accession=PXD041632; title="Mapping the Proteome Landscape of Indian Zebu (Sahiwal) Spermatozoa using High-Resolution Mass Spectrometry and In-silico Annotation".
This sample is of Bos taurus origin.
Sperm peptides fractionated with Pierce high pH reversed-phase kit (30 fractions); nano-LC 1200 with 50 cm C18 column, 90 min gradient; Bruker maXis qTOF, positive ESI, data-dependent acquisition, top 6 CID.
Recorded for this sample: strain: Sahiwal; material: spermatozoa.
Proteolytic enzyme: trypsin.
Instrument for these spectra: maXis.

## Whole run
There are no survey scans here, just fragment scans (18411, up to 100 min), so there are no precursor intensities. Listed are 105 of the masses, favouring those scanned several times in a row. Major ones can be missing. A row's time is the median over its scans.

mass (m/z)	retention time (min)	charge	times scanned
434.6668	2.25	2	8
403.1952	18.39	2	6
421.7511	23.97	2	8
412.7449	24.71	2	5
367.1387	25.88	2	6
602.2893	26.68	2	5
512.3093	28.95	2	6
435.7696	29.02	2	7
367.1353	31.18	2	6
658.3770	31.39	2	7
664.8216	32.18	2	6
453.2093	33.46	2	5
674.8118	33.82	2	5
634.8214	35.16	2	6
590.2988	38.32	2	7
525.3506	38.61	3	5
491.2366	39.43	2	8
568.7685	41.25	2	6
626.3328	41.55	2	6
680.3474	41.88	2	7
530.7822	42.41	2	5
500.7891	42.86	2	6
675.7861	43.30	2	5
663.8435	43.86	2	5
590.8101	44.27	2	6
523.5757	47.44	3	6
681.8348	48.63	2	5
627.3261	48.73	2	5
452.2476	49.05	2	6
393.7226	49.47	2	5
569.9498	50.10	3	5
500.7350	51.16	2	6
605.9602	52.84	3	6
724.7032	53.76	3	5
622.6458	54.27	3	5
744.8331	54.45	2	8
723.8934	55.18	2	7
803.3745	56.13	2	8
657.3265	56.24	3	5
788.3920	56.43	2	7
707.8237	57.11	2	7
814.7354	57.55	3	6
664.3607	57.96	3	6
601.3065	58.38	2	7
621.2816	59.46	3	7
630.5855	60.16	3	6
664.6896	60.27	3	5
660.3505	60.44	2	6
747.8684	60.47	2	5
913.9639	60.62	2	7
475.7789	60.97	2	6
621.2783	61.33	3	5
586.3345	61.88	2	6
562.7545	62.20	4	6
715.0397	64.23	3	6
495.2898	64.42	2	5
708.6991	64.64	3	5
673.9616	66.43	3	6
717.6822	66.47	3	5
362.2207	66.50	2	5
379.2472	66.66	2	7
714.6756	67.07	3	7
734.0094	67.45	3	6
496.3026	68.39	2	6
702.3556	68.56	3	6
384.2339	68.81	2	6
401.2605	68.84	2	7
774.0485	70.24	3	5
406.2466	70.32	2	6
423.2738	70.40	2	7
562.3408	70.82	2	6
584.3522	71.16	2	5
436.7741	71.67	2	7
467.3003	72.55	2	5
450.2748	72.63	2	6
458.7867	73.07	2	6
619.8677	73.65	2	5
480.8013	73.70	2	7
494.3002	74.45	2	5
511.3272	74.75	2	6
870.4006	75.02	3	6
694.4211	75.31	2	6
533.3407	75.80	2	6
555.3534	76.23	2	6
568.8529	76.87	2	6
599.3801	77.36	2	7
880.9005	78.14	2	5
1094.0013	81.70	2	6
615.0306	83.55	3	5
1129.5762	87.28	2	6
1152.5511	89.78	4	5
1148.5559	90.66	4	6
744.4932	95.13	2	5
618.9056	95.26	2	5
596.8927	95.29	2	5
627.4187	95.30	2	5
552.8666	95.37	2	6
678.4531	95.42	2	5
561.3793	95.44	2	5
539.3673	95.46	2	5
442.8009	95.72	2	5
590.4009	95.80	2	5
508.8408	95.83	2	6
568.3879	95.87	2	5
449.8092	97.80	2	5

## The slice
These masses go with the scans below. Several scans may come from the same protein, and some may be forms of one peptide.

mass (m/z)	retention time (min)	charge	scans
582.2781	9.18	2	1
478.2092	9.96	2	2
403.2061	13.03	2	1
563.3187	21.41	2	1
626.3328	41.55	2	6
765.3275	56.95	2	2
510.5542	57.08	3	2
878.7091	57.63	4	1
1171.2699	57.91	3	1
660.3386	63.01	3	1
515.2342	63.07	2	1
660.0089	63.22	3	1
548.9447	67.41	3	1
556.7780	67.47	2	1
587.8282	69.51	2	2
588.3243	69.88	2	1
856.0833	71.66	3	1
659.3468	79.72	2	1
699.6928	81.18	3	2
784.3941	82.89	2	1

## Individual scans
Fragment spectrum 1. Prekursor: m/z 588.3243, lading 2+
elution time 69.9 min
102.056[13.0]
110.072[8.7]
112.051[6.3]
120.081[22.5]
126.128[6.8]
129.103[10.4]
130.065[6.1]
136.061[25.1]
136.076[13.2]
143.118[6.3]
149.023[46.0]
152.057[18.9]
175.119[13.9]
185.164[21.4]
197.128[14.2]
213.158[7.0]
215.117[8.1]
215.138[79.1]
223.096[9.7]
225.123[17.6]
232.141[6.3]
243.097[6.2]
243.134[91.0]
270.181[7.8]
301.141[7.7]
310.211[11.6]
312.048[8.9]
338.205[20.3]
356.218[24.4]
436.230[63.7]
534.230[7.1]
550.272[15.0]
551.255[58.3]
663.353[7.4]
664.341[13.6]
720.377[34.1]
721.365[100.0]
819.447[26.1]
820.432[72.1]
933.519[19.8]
Possible peptides:
#1 ELIVGIN(deam)GFGR (99%)
Assignments:
175.119  y1
232.141  y2
436.230  y4
551.255  y5
664.341  y6
721.365  y7
820.432  y8
933.519  y9
243.134  b2
356.218  b3
215.117  y2-NH3
534.230  y5-NH3
225.123  b2-H2O
338.205  b3-H2O
102.056  a1
215.138  a2
185.164  int. IV-CO
213.158  int. IV
270.181  int. IVG
120.081  Imm-F

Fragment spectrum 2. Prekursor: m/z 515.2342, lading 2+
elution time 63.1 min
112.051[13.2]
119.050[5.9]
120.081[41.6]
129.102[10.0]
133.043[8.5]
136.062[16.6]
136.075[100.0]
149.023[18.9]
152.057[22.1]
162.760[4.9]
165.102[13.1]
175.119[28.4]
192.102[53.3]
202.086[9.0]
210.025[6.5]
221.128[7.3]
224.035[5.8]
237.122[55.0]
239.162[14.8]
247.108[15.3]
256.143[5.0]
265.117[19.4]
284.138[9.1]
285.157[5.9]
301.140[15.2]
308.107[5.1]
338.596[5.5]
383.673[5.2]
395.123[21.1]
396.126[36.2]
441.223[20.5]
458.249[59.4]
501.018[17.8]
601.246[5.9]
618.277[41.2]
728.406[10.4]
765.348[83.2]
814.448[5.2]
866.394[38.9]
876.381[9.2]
Possible peptides:
#1 YTFC(cam)PWR (99%)
Assignments:
175.119  y1
458.249  y3
618.277  y4
765.348  y5
866.394  y6
265.117  b2
441.223  y3-NH3
247.108  b2-H2O
237.122  a2
256.143  int. PW-CO
284.138  int. PW
308.107  int. FC(cam)
120.081  Imm-F
133.043  Imm-C(cam)
136.075  Imm-Y

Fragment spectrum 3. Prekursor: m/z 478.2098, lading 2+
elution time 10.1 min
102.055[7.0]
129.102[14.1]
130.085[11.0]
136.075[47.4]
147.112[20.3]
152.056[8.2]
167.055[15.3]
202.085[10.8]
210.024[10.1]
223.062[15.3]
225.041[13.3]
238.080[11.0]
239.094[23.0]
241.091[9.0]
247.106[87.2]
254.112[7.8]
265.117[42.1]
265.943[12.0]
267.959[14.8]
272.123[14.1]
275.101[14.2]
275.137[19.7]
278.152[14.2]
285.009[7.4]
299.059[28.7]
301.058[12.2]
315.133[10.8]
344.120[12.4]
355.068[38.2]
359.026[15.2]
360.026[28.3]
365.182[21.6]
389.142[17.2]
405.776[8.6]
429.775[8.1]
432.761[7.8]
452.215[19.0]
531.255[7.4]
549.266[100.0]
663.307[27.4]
Possible peptides:
#1 EYNPSSMK (99%)
Assignments:
147.112  y1
278.152  y2
365.182  y3
452.215  y4
549.266  y5
275.137  y5^2
663.307  y6
129.102  y1-H2O
130.085  y1-NH3
531.255  y5-H2O
275.101  b2-H2O
389.142  b3-H2O
102.055  a1
265.117  a2
254.112  int. PSS-H2O
272.123  int. PSS
136.075  Imm-Y

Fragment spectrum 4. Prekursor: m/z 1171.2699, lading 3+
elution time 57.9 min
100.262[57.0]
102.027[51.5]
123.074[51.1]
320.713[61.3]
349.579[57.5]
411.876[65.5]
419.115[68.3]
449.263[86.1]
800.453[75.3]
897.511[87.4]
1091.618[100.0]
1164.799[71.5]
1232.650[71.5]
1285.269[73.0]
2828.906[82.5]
Possible peptides:
#1 VEAEPEPPAQPQ(deam)PQPEPIKEEVPPPPPPPPAPK (20%)
#2 VEAEPEPPAQPQPQPEPIKEEVPPPPPPPPAPK selected as M+1 (20%)
#3 VEAEPEPPAQPQPQ(deam)PEPIKEEVPPPPPPPPAPK (15%)
#4 anything else (45%)
Assignments, assuming the first:
800.453  y8
897.511  y9
449.263  y9^2
1091.618  y11
1232.650  y23^2

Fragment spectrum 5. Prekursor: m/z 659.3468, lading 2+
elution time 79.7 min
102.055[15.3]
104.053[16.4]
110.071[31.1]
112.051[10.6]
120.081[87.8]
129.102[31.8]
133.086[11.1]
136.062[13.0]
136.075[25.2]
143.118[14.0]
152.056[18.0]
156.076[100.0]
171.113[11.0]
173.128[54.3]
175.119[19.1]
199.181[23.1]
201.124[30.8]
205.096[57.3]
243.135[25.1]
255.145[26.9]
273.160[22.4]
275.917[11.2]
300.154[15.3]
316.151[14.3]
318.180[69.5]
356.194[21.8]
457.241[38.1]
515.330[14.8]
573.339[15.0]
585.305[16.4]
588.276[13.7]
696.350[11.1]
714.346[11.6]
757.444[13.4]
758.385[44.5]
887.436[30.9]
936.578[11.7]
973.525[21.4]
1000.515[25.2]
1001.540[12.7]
Possible peptides:
#1 FGILEGLMTTVH (99%)
Assignments:
156.076  y1
255.145  y2
356.194  y3
457.241  y4
588.276  y5
758.385  y7
887.436  y8
1000.515  y9
205.096  b2
318.180  b3
143.118  int. GI-CO
171.113  int. GI
173.128  int. TV-CO
201.124  int. TV
243.135  int. LE
300.154  int. LEG
102.055  Imm-E
104.053  Imm-M
110.071  Imm-H
120.081  Imm-F

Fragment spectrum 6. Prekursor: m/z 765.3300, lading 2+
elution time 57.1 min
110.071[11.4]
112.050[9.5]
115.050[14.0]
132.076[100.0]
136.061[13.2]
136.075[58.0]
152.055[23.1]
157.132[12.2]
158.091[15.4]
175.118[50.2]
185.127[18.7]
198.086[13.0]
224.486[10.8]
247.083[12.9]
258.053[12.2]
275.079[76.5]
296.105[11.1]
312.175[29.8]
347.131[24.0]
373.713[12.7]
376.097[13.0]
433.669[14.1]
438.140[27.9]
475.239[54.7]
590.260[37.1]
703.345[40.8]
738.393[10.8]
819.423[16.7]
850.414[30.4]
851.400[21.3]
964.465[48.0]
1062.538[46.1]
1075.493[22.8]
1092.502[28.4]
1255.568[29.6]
Possible peptides:
#1 NC(cam)YQNFLDYHR (99%)
Assignments:
175.118  y1
312.175  y2
475.239  y3
590.260  y4
703.345  y5
850.414  y6
964.465  y7
1092.502  y8
1255.568  y9
275.079  b2
438.140  b3
158.091  y1-NH3
1075.493  y8-NH3
258.053  b2-NH3
247.083  a2
110.071  Imm-H
136.075  Imm-Y

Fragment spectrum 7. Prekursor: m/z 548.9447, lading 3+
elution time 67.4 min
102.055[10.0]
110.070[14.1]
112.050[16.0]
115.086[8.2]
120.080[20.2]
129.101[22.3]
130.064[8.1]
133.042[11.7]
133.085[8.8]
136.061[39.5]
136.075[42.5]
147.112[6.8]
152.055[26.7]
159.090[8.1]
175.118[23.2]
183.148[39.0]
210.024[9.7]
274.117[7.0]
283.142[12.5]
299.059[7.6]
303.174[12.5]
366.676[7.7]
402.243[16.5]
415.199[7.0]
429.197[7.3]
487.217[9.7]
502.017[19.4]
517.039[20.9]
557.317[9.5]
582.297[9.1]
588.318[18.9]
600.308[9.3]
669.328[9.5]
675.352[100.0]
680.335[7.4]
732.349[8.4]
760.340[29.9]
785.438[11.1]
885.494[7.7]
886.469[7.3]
Possible peptides:
#1 VYHSLC(cam)PISWVQR (99%)
Assignments:
175.118  y1
303.174  y2
402.243  y3
588.318  y4
675.352  y5
885.494  y7
600.308  b5
760.340  b6
429.197  b7^2
582.297  b5-H2O
732.349  a6
274.117  int. SW
110.070  Imm-H
133.042  Imm-C(cam)
136.075  Imm-Y
159.090  Imm-W

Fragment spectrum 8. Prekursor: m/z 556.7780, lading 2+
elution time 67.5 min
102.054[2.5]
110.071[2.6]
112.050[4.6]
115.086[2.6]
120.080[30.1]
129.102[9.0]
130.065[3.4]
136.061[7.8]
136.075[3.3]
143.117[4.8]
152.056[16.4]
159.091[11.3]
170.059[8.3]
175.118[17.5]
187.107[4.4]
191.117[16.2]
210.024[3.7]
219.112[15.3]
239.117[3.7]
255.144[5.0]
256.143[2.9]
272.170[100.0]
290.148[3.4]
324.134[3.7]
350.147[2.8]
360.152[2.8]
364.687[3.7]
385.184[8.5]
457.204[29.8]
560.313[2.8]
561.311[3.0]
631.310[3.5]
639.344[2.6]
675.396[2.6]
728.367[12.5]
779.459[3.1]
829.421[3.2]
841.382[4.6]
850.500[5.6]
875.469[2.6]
Possible peptides:
#1 WPTPPFDPR (99%)
Assignments:
175.118  y1
272.170  y2
631.310  y5
728.367  y6
364.687  y6^2
829.421  y7
385.184  b3
841.382  b7
255.144  y2-NH3
256.143  a2
360.152  int. PFD
457.204  int. PPFD
120.080  Imm-F
159.091  Imm-W

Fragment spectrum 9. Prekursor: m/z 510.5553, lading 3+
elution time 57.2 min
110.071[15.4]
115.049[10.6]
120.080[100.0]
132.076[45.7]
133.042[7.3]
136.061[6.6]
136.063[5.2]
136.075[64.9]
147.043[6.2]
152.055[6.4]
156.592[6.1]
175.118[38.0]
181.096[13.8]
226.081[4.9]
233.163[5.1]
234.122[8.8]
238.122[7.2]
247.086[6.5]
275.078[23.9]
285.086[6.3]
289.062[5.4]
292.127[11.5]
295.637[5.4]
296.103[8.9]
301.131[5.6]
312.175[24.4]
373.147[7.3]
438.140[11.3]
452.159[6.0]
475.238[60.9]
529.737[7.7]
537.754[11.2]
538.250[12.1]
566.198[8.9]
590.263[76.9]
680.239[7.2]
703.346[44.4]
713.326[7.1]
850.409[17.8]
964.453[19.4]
Same neutral mass as scan 6, at another charge and at about the same time. Shared peaks include that scan's b3, y1, y2, y3, y4, y5, y6 and y7.
Possible peptides:
#1 NC(cam)YQNFLDYHR (99%)
Assignments:
175.118  y1
312.175  y2
156.592  y2^2
475.238  y3
238.122  y3^2
590.263  y4
295.637  y4^2
703.346  y5
850.409  y6
964.453  y7
275.078  b2
438.140  b3
566.198  b4
680.239  b5
537.754  y8-H2O^2
538.250  y8-NH3^2
247.086  a2
292.127  int. YQ
452.159  int. C(cam)YQ
110.071  Imm-H
120.080  Imm-F
133.042  Imm-C(cam)
136.075  Imm-Y

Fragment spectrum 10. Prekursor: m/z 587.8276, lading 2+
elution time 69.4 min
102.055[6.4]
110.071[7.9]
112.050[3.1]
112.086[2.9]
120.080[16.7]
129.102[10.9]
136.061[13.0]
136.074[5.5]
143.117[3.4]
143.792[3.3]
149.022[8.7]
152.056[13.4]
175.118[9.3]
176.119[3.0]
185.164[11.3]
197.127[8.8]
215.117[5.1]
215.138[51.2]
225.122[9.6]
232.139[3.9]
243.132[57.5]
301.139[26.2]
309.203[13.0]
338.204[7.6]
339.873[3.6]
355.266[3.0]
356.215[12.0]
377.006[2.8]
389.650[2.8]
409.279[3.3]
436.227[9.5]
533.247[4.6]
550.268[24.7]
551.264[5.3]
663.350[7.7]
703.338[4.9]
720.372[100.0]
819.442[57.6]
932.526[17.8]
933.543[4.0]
Relative to scan 1, the neutral mass is about 0.99 Da lighter. Shared peaks include scan 1's b2, b3, y1, y2 and y4. Shifted by that mass: scan 1's y5 to 550.268, y6 to 663.350, y7 to 720.372, y8 to 819.442, y9 to 932.526.
Possible peptides:
#1 ELIVGINGFGR (99%)
Assignments:
175.118  y1
232.139  y2
436.227  y4
550.268  y5
663.350  y6
720.372  y7
819.442  y8
932.526  y9
243.132  b2
356.215  b3
533.247  y5-NH3
225.122  b2-H2O
338.204  b3-H2O
102.055  a1
215.138  a2
112.086  Imm-R-NH3
120.080  Imm-F

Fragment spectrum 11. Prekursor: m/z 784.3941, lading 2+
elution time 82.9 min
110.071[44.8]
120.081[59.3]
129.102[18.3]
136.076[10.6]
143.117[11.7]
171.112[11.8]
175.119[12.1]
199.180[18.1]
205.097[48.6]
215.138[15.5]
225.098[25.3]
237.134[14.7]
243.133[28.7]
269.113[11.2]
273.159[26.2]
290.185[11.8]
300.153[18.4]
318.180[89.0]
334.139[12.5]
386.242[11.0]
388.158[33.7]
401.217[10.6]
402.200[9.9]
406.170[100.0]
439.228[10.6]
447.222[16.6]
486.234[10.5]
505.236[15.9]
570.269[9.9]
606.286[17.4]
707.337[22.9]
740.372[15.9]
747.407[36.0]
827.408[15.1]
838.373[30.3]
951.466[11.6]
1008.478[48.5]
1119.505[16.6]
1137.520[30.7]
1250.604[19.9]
Compared with scan 5, this peptide measures about 250.09 Da heavier. Shared peaks include scan 5's b2 and b3. Moved by the same mass: scan 5's y1 to 406.170 (y3 here), y2 to 505.236 (y4 here), y3 to 606.286 (y5 here), y4 to 707.337 (y6 here), y5 to 838.373 (y7 here).
Possible peptides:
#1 FGILEGLMTTVHSY (99%)
Assignments:
269.113  y2
406.170  y3
505.236  y4
606.286  y5
707.337  y6
838.373  y7
951.466  y8
1008.478  y9
1137.520  y10
1250.604  y11
205.097  b2
318.180  b3
388.158  y3-H2O
1119.505  y10-H2O
290.185  a3
143.117  int. GI-CO
171.112  int. GI
215.138  int. LE-CO
225.098  int. HS
237.134  int. VH
243.133  int. LE
300.153  int. LEG
334.139  int. MTT
439.228  int. TTVH
447.222  int. LMTT
110.071  Imm-H
120.081  Imm-F
136.076  Imm-Y

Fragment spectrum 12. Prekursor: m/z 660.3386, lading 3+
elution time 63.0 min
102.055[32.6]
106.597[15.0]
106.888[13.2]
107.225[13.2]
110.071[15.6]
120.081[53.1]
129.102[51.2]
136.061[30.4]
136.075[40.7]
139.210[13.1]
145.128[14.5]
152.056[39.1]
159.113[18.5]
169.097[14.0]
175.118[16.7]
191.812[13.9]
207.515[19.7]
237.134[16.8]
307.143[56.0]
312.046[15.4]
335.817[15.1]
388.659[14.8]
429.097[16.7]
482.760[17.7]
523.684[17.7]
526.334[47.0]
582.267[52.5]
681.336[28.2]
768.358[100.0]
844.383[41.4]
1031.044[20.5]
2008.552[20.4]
Possible peptides:
#1 KGQLVVDNNEISVFQC(cam)K selected as M+1 (80%)
#2 KGQLVVDNN(deam)EISVFQC(cam)K (5%)
#3 anything else (15%)
Assignments, assuming the first:
307.143  y2
582.267  y4
681.336  y5
768.358  y6
526.334  b5
129.102  y1-H2O
169.097  b2-NH3
102.055  Imm-E
120.081  Imm-F

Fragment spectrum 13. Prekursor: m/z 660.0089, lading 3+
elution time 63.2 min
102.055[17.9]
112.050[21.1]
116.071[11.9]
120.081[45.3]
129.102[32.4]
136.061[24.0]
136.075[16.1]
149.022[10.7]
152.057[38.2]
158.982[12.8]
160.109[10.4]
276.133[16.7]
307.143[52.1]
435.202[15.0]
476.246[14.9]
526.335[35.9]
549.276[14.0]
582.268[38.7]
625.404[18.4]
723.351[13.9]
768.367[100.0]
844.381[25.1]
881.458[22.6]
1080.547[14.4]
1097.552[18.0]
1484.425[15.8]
Possible peptides:
#1 KGQLVVDNNEISVFQC(cam)K (90%)
Assignments:
307.143  y2
435.202  y3
582.268  y4
768.367  y6
881.458  y7
526.335  b5
625.404  b6
1097.552  b10
549.276  b10^2
129.102  y1-H2O
476.246  b9-NH3^2
1080.547  b10-NH3
276.133  int. FQ
102.055  Imm-E
120.081  Imm-F

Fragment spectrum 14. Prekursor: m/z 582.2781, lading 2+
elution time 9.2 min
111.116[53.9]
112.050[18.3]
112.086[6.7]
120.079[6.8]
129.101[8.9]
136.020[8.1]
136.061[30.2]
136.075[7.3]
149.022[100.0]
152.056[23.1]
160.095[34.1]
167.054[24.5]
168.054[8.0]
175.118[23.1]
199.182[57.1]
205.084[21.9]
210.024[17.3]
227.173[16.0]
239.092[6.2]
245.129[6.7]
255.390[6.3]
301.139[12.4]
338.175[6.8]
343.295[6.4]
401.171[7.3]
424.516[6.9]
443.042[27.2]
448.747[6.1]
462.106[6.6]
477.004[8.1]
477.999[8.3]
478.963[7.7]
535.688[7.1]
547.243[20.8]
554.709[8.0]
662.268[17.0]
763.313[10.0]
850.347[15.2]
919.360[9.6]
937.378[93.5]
Possible peptides:
#1 LLSSTDENER (99%)
Assignments:
175.118  y1
547.243  y4
662.268  y5
763.313  y6
850.347  y7
937.378  y8
227.173  b2
401.171  y3-NH3
919.360  y8-H2O
199.182  a2
112.086  Imm-R-NH3

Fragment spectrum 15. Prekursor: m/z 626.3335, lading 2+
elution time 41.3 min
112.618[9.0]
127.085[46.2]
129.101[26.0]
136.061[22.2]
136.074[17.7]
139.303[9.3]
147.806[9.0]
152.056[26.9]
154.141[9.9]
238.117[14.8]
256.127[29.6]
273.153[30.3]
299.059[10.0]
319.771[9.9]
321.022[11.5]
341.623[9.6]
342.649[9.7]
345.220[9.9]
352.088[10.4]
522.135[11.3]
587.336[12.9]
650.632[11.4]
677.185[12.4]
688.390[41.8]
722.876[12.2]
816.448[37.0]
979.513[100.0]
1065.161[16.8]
Possible peptides: no confident match

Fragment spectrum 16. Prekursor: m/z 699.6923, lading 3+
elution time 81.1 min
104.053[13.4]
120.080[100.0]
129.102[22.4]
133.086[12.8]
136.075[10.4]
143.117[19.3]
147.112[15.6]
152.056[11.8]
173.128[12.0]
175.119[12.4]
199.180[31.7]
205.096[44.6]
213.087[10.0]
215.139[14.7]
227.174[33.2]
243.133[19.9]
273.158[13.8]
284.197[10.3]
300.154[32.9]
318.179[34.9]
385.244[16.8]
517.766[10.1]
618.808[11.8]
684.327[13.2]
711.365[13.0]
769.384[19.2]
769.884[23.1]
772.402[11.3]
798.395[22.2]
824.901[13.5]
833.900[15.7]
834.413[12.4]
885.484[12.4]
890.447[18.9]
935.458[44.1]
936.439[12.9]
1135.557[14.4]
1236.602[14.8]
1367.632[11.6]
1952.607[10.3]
Against scan 11, the neutral mass is about 529.28 Da heavier. The peaks in common include scan 11's b2 and b3. Shifted by that mass: scan 11's y2 to 798.395 (y7 here), y3 to 935.458 (y8 here), y5 to 1135.557 (y10 here), y6 to 1236.602 (y11 here).
Possible peptides:
#1 FGILEGLMTTVHSYTATQK (99%)
Assignments:
147.112  y1
711.365  y6
798.395  y7
935.458  y8
517.766  y9^2
1135.557  y10
1236.602  y11
618.808  y11^2
684.327  y12^2
769.384  y14^2
833.900  y15^2
890.447  y16^2
205.096  b2
318.179  b3
129.102  y1-H2O
824.901  y15-H2O^2
199.180  int. IL-CO
215.139  int. LE-CO
227.174  int. IL
243.133  int. LE
284.197  int. GIL
300.154  int. LEG
104.053  Imm-M
120.080  Imm-F
136.075  Imm-Y
769.884  y14^2 isotope

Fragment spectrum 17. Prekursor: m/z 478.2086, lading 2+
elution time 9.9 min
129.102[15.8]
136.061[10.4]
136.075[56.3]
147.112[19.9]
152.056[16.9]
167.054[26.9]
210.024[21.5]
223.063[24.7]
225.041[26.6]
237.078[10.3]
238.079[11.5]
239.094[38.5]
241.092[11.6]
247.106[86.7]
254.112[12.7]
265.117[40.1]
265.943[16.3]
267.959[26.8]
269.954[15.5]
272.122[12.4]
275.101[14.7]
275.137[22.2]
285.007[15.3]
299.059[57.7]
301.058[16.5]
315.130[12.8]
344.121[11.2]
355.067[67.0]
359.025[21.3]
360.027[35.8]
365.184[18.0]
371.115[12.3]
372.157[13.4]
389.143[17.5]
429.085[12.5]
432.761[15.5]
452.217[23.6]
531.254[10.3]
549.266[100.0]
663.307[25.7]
The same precursor as scan 3 and at about the same time. The peaks in common include scan 3's y1, y3, y4, y5, y5^2 and y6.
Possible peptides:
#1 EYNPSSMK (99%)
Assignments:
147.112  y1
365.184  y3
452.217  y4
549.266  y5
275.137  y5^2
663.307  y6
129.102  y1-H2O
531.254  y5-H2O
275.101  b2-H2O
389.143  b3-H2O
265.117  a2
254.112  int. PSS-H2O
272.122  int. PSS
136.075  Imm-Y

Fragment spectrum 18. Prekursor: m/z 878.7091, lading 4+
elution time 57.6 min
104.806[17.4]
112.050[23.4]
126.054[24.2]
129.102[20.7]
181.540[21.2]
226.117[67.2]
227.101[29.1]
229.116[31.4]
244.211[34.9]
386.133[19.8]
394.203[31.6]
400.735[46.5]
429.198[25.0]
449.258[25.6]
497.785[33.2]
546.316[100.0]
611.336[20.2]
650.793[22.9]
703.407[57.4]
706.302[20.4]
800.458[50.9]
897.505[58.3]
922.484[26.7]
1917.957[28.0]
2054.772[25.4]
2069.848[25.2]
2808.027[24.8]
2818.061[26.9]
Possible peptides:
#1 VEAEPEPPAQPQPQPEPIKEEVPPPPPPPPAPK selected as M+1 (55%)
#2 anything else (45%)
Assignments:
703.407  y7
800.458  y8
400.735  y8^2
897.505  y9
449.258  y9^2
497.785  y10^2
546.316  y11^2
229.116  b2
429.198  b4
129.102  y1-H2O
226.117  int. QP
227.101  int. EP
394.203  int. PPAQ

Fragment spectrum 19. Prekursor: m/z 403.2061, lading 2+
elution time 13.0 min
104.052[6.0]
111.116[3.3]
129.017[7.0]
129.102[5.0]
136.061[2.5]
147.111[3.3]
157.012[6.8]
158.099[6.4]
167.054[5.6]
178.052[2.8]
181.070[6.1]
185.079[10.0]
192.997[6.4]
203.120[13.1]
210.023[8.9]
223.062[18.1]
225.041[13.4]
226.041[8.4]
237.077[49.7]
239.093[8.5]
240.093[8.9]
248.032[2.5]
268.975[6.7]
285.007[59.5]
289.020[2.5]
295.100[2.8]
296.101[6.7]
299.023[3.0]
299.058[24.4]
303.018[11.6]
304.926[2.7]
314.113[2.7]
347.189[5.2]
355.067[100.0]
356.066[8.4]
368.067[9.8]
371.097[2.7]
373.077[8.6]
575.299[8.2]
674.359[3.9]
Possible peptides:
#1 MVLDAEK (90%)
Assignments:
147.111  y1
347.189  y3
575.299  y5
674.359  y6
129.102  y1-H2O
203.120  a2
104.052  Imm-M

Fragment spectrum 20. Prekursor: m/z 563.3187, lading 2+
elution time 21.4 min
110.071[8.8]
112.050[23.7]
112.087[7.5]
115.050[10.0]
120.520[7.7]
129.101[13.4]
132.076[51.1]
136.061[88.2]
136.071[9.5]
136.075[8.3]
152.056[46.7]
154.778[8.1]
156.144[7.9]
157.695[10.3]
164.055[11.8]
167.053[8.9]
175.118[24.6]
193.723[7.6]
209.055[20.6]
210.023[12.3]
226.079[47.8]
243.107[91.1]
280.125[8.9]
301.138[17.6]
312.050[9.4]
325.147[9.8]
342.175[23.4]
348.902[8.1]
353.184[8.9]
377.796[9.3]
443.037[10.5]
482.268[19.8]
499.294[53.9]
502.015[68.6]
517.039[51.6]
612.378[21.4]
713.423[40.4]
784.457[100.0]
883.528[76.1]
Possible peptides:
#1 NQVATLPVQR (99%)
Assignments:
175.118  y1
499.294  y4
612.378  y5
713.423  y6
784.457  y7
883.528  y8
243.107  b2
342.175  b3
482.268  y4-NH3
226.079  b2-NH3
325.147  b3-NH3
112.087  Imm-R-NH3

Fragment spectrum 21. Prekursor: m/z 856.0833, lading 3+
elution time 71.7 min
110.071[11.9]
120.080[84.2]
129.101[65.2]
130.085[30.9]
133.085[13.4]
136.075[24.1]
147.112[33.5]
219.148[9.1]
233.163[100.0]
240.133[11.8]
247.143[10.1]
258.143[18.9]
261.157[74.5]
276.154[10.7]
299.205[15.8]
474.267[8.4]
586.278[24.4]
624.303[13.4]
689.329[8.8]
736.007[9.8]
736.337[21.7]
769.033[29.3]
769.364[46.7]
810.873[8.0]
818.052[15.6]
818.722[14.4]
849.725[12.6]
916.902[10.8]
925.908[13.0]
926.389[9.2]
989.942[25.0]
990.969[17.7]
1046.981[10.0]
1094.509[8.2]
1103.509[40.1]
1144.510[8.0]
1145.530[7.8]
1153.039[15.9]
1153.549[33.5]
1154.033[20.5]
Possible peptides:
#1 IFVGGIKEDTEEYNLRDYFEK selected as M+1 (90%)
Assignments:
147.112  y1
276.154  y2
586.278  y4
624.303  y9^2
925.908  y14^2
989.942  y15^2
1103.509  y18^2
736.007  y18^3
1153.039  y19^2
769.033  y19^3
818.052  y20^3
261.157  b2
474.267  b5
1145.530  b19^2
129.101  y1-H2O
130.085  y1-NH3
258.143  y2-H2O
916.902  y14-H2O^2
1094.509  y18-H2O^2
1144.510  y19-NH3^2
233.163  a2
219.148  int. FV-CO
247.143  int. FV
299.205  int. GIK
120.080  Imm-F
136.075  Imm-Y
736.337  y18^3 isotope
769.364  y19^3 isotope
1153.549  y19^2 isotope

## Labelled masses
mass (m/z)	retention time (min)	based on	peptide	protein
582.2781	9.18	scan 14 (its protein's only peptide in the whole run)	LLSSTDENER	TSPAN8 (rests on one peptide)
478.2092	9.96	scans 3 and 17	EYNPSSMK	GAPDHS
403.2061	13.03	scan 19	MVLDAEK	HSPA1L
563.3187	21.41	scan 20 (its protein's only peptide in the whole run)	NQVATLPVQR	HSPB9 (rests on one peptide)
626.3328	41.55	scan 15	unknown	-
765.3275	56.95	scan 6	NC(cam)YQNFLDYHR	COX6B2
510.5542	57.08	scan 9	NC(cam)YQNFLDYHR	COX6B2
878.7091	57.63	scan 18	VEAEPEPPAQPQPQPEPIKEEVPPPPPPPPAPK selected as M+1 (uncertain)	GAPDHS, if the peptide is right
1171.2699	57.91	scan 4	VEAEPEPPAQPQ(deam)PQPEPIKEEVPPPPPPPPAPK (only a guess)	GAPDHS, if the peptide is right
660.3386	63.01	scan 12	KGQLVVDNNEISVFQC(cam)K selected as M+1 (uncertain)	GAPDHS
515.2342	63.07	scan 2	YTFC(cam)PWR	ADAM32
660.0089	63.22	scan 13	KGQLVVDNNEISVFQC(cam)K	GAPDHS
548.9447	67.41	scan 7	VYHSLC(cam)PISWVQR	COX6B2
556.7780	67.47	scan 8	WPTPPFDPR	COX6B2
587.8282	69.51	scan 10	ELIVGINGFGR	GAPDHS
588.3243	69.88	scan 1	ELIVGIN(deam)GFGR	GAPDHS
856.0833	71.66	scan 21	IFVGGIKEDTEEYNLRDYFEK selected as M+1	HNRNPA3
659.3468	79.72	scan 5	FGILEGLMTTVH	GAPDHS
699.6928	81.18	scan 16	FGILEGLMTTVHSYTATQK	GAPDHS
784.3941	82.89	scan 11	FGILEGLMTTVHSY	GAPDHS

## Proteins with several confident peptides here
- Scans 1, 3, 5, 10, 11, 12, 13, 16 and 17: 6 peptides of Glyceraldehyde-3-phosphate dehydrogenase, testis-specific (GAPDHS, Q2KJE5). These scans cover residues 62-72, 122-138, 197-204 and 227-245 of its 395 residues. Scans 4 and 18 may belong here too.
- Scans 6, 7, 8 and 9: 3 peptides of Cytochrome c oxidase subunit 6B2 (COX6B2, Q6YFP9). These scans cover residues 14-22, 31-41 and 62-74 of its 88 residues.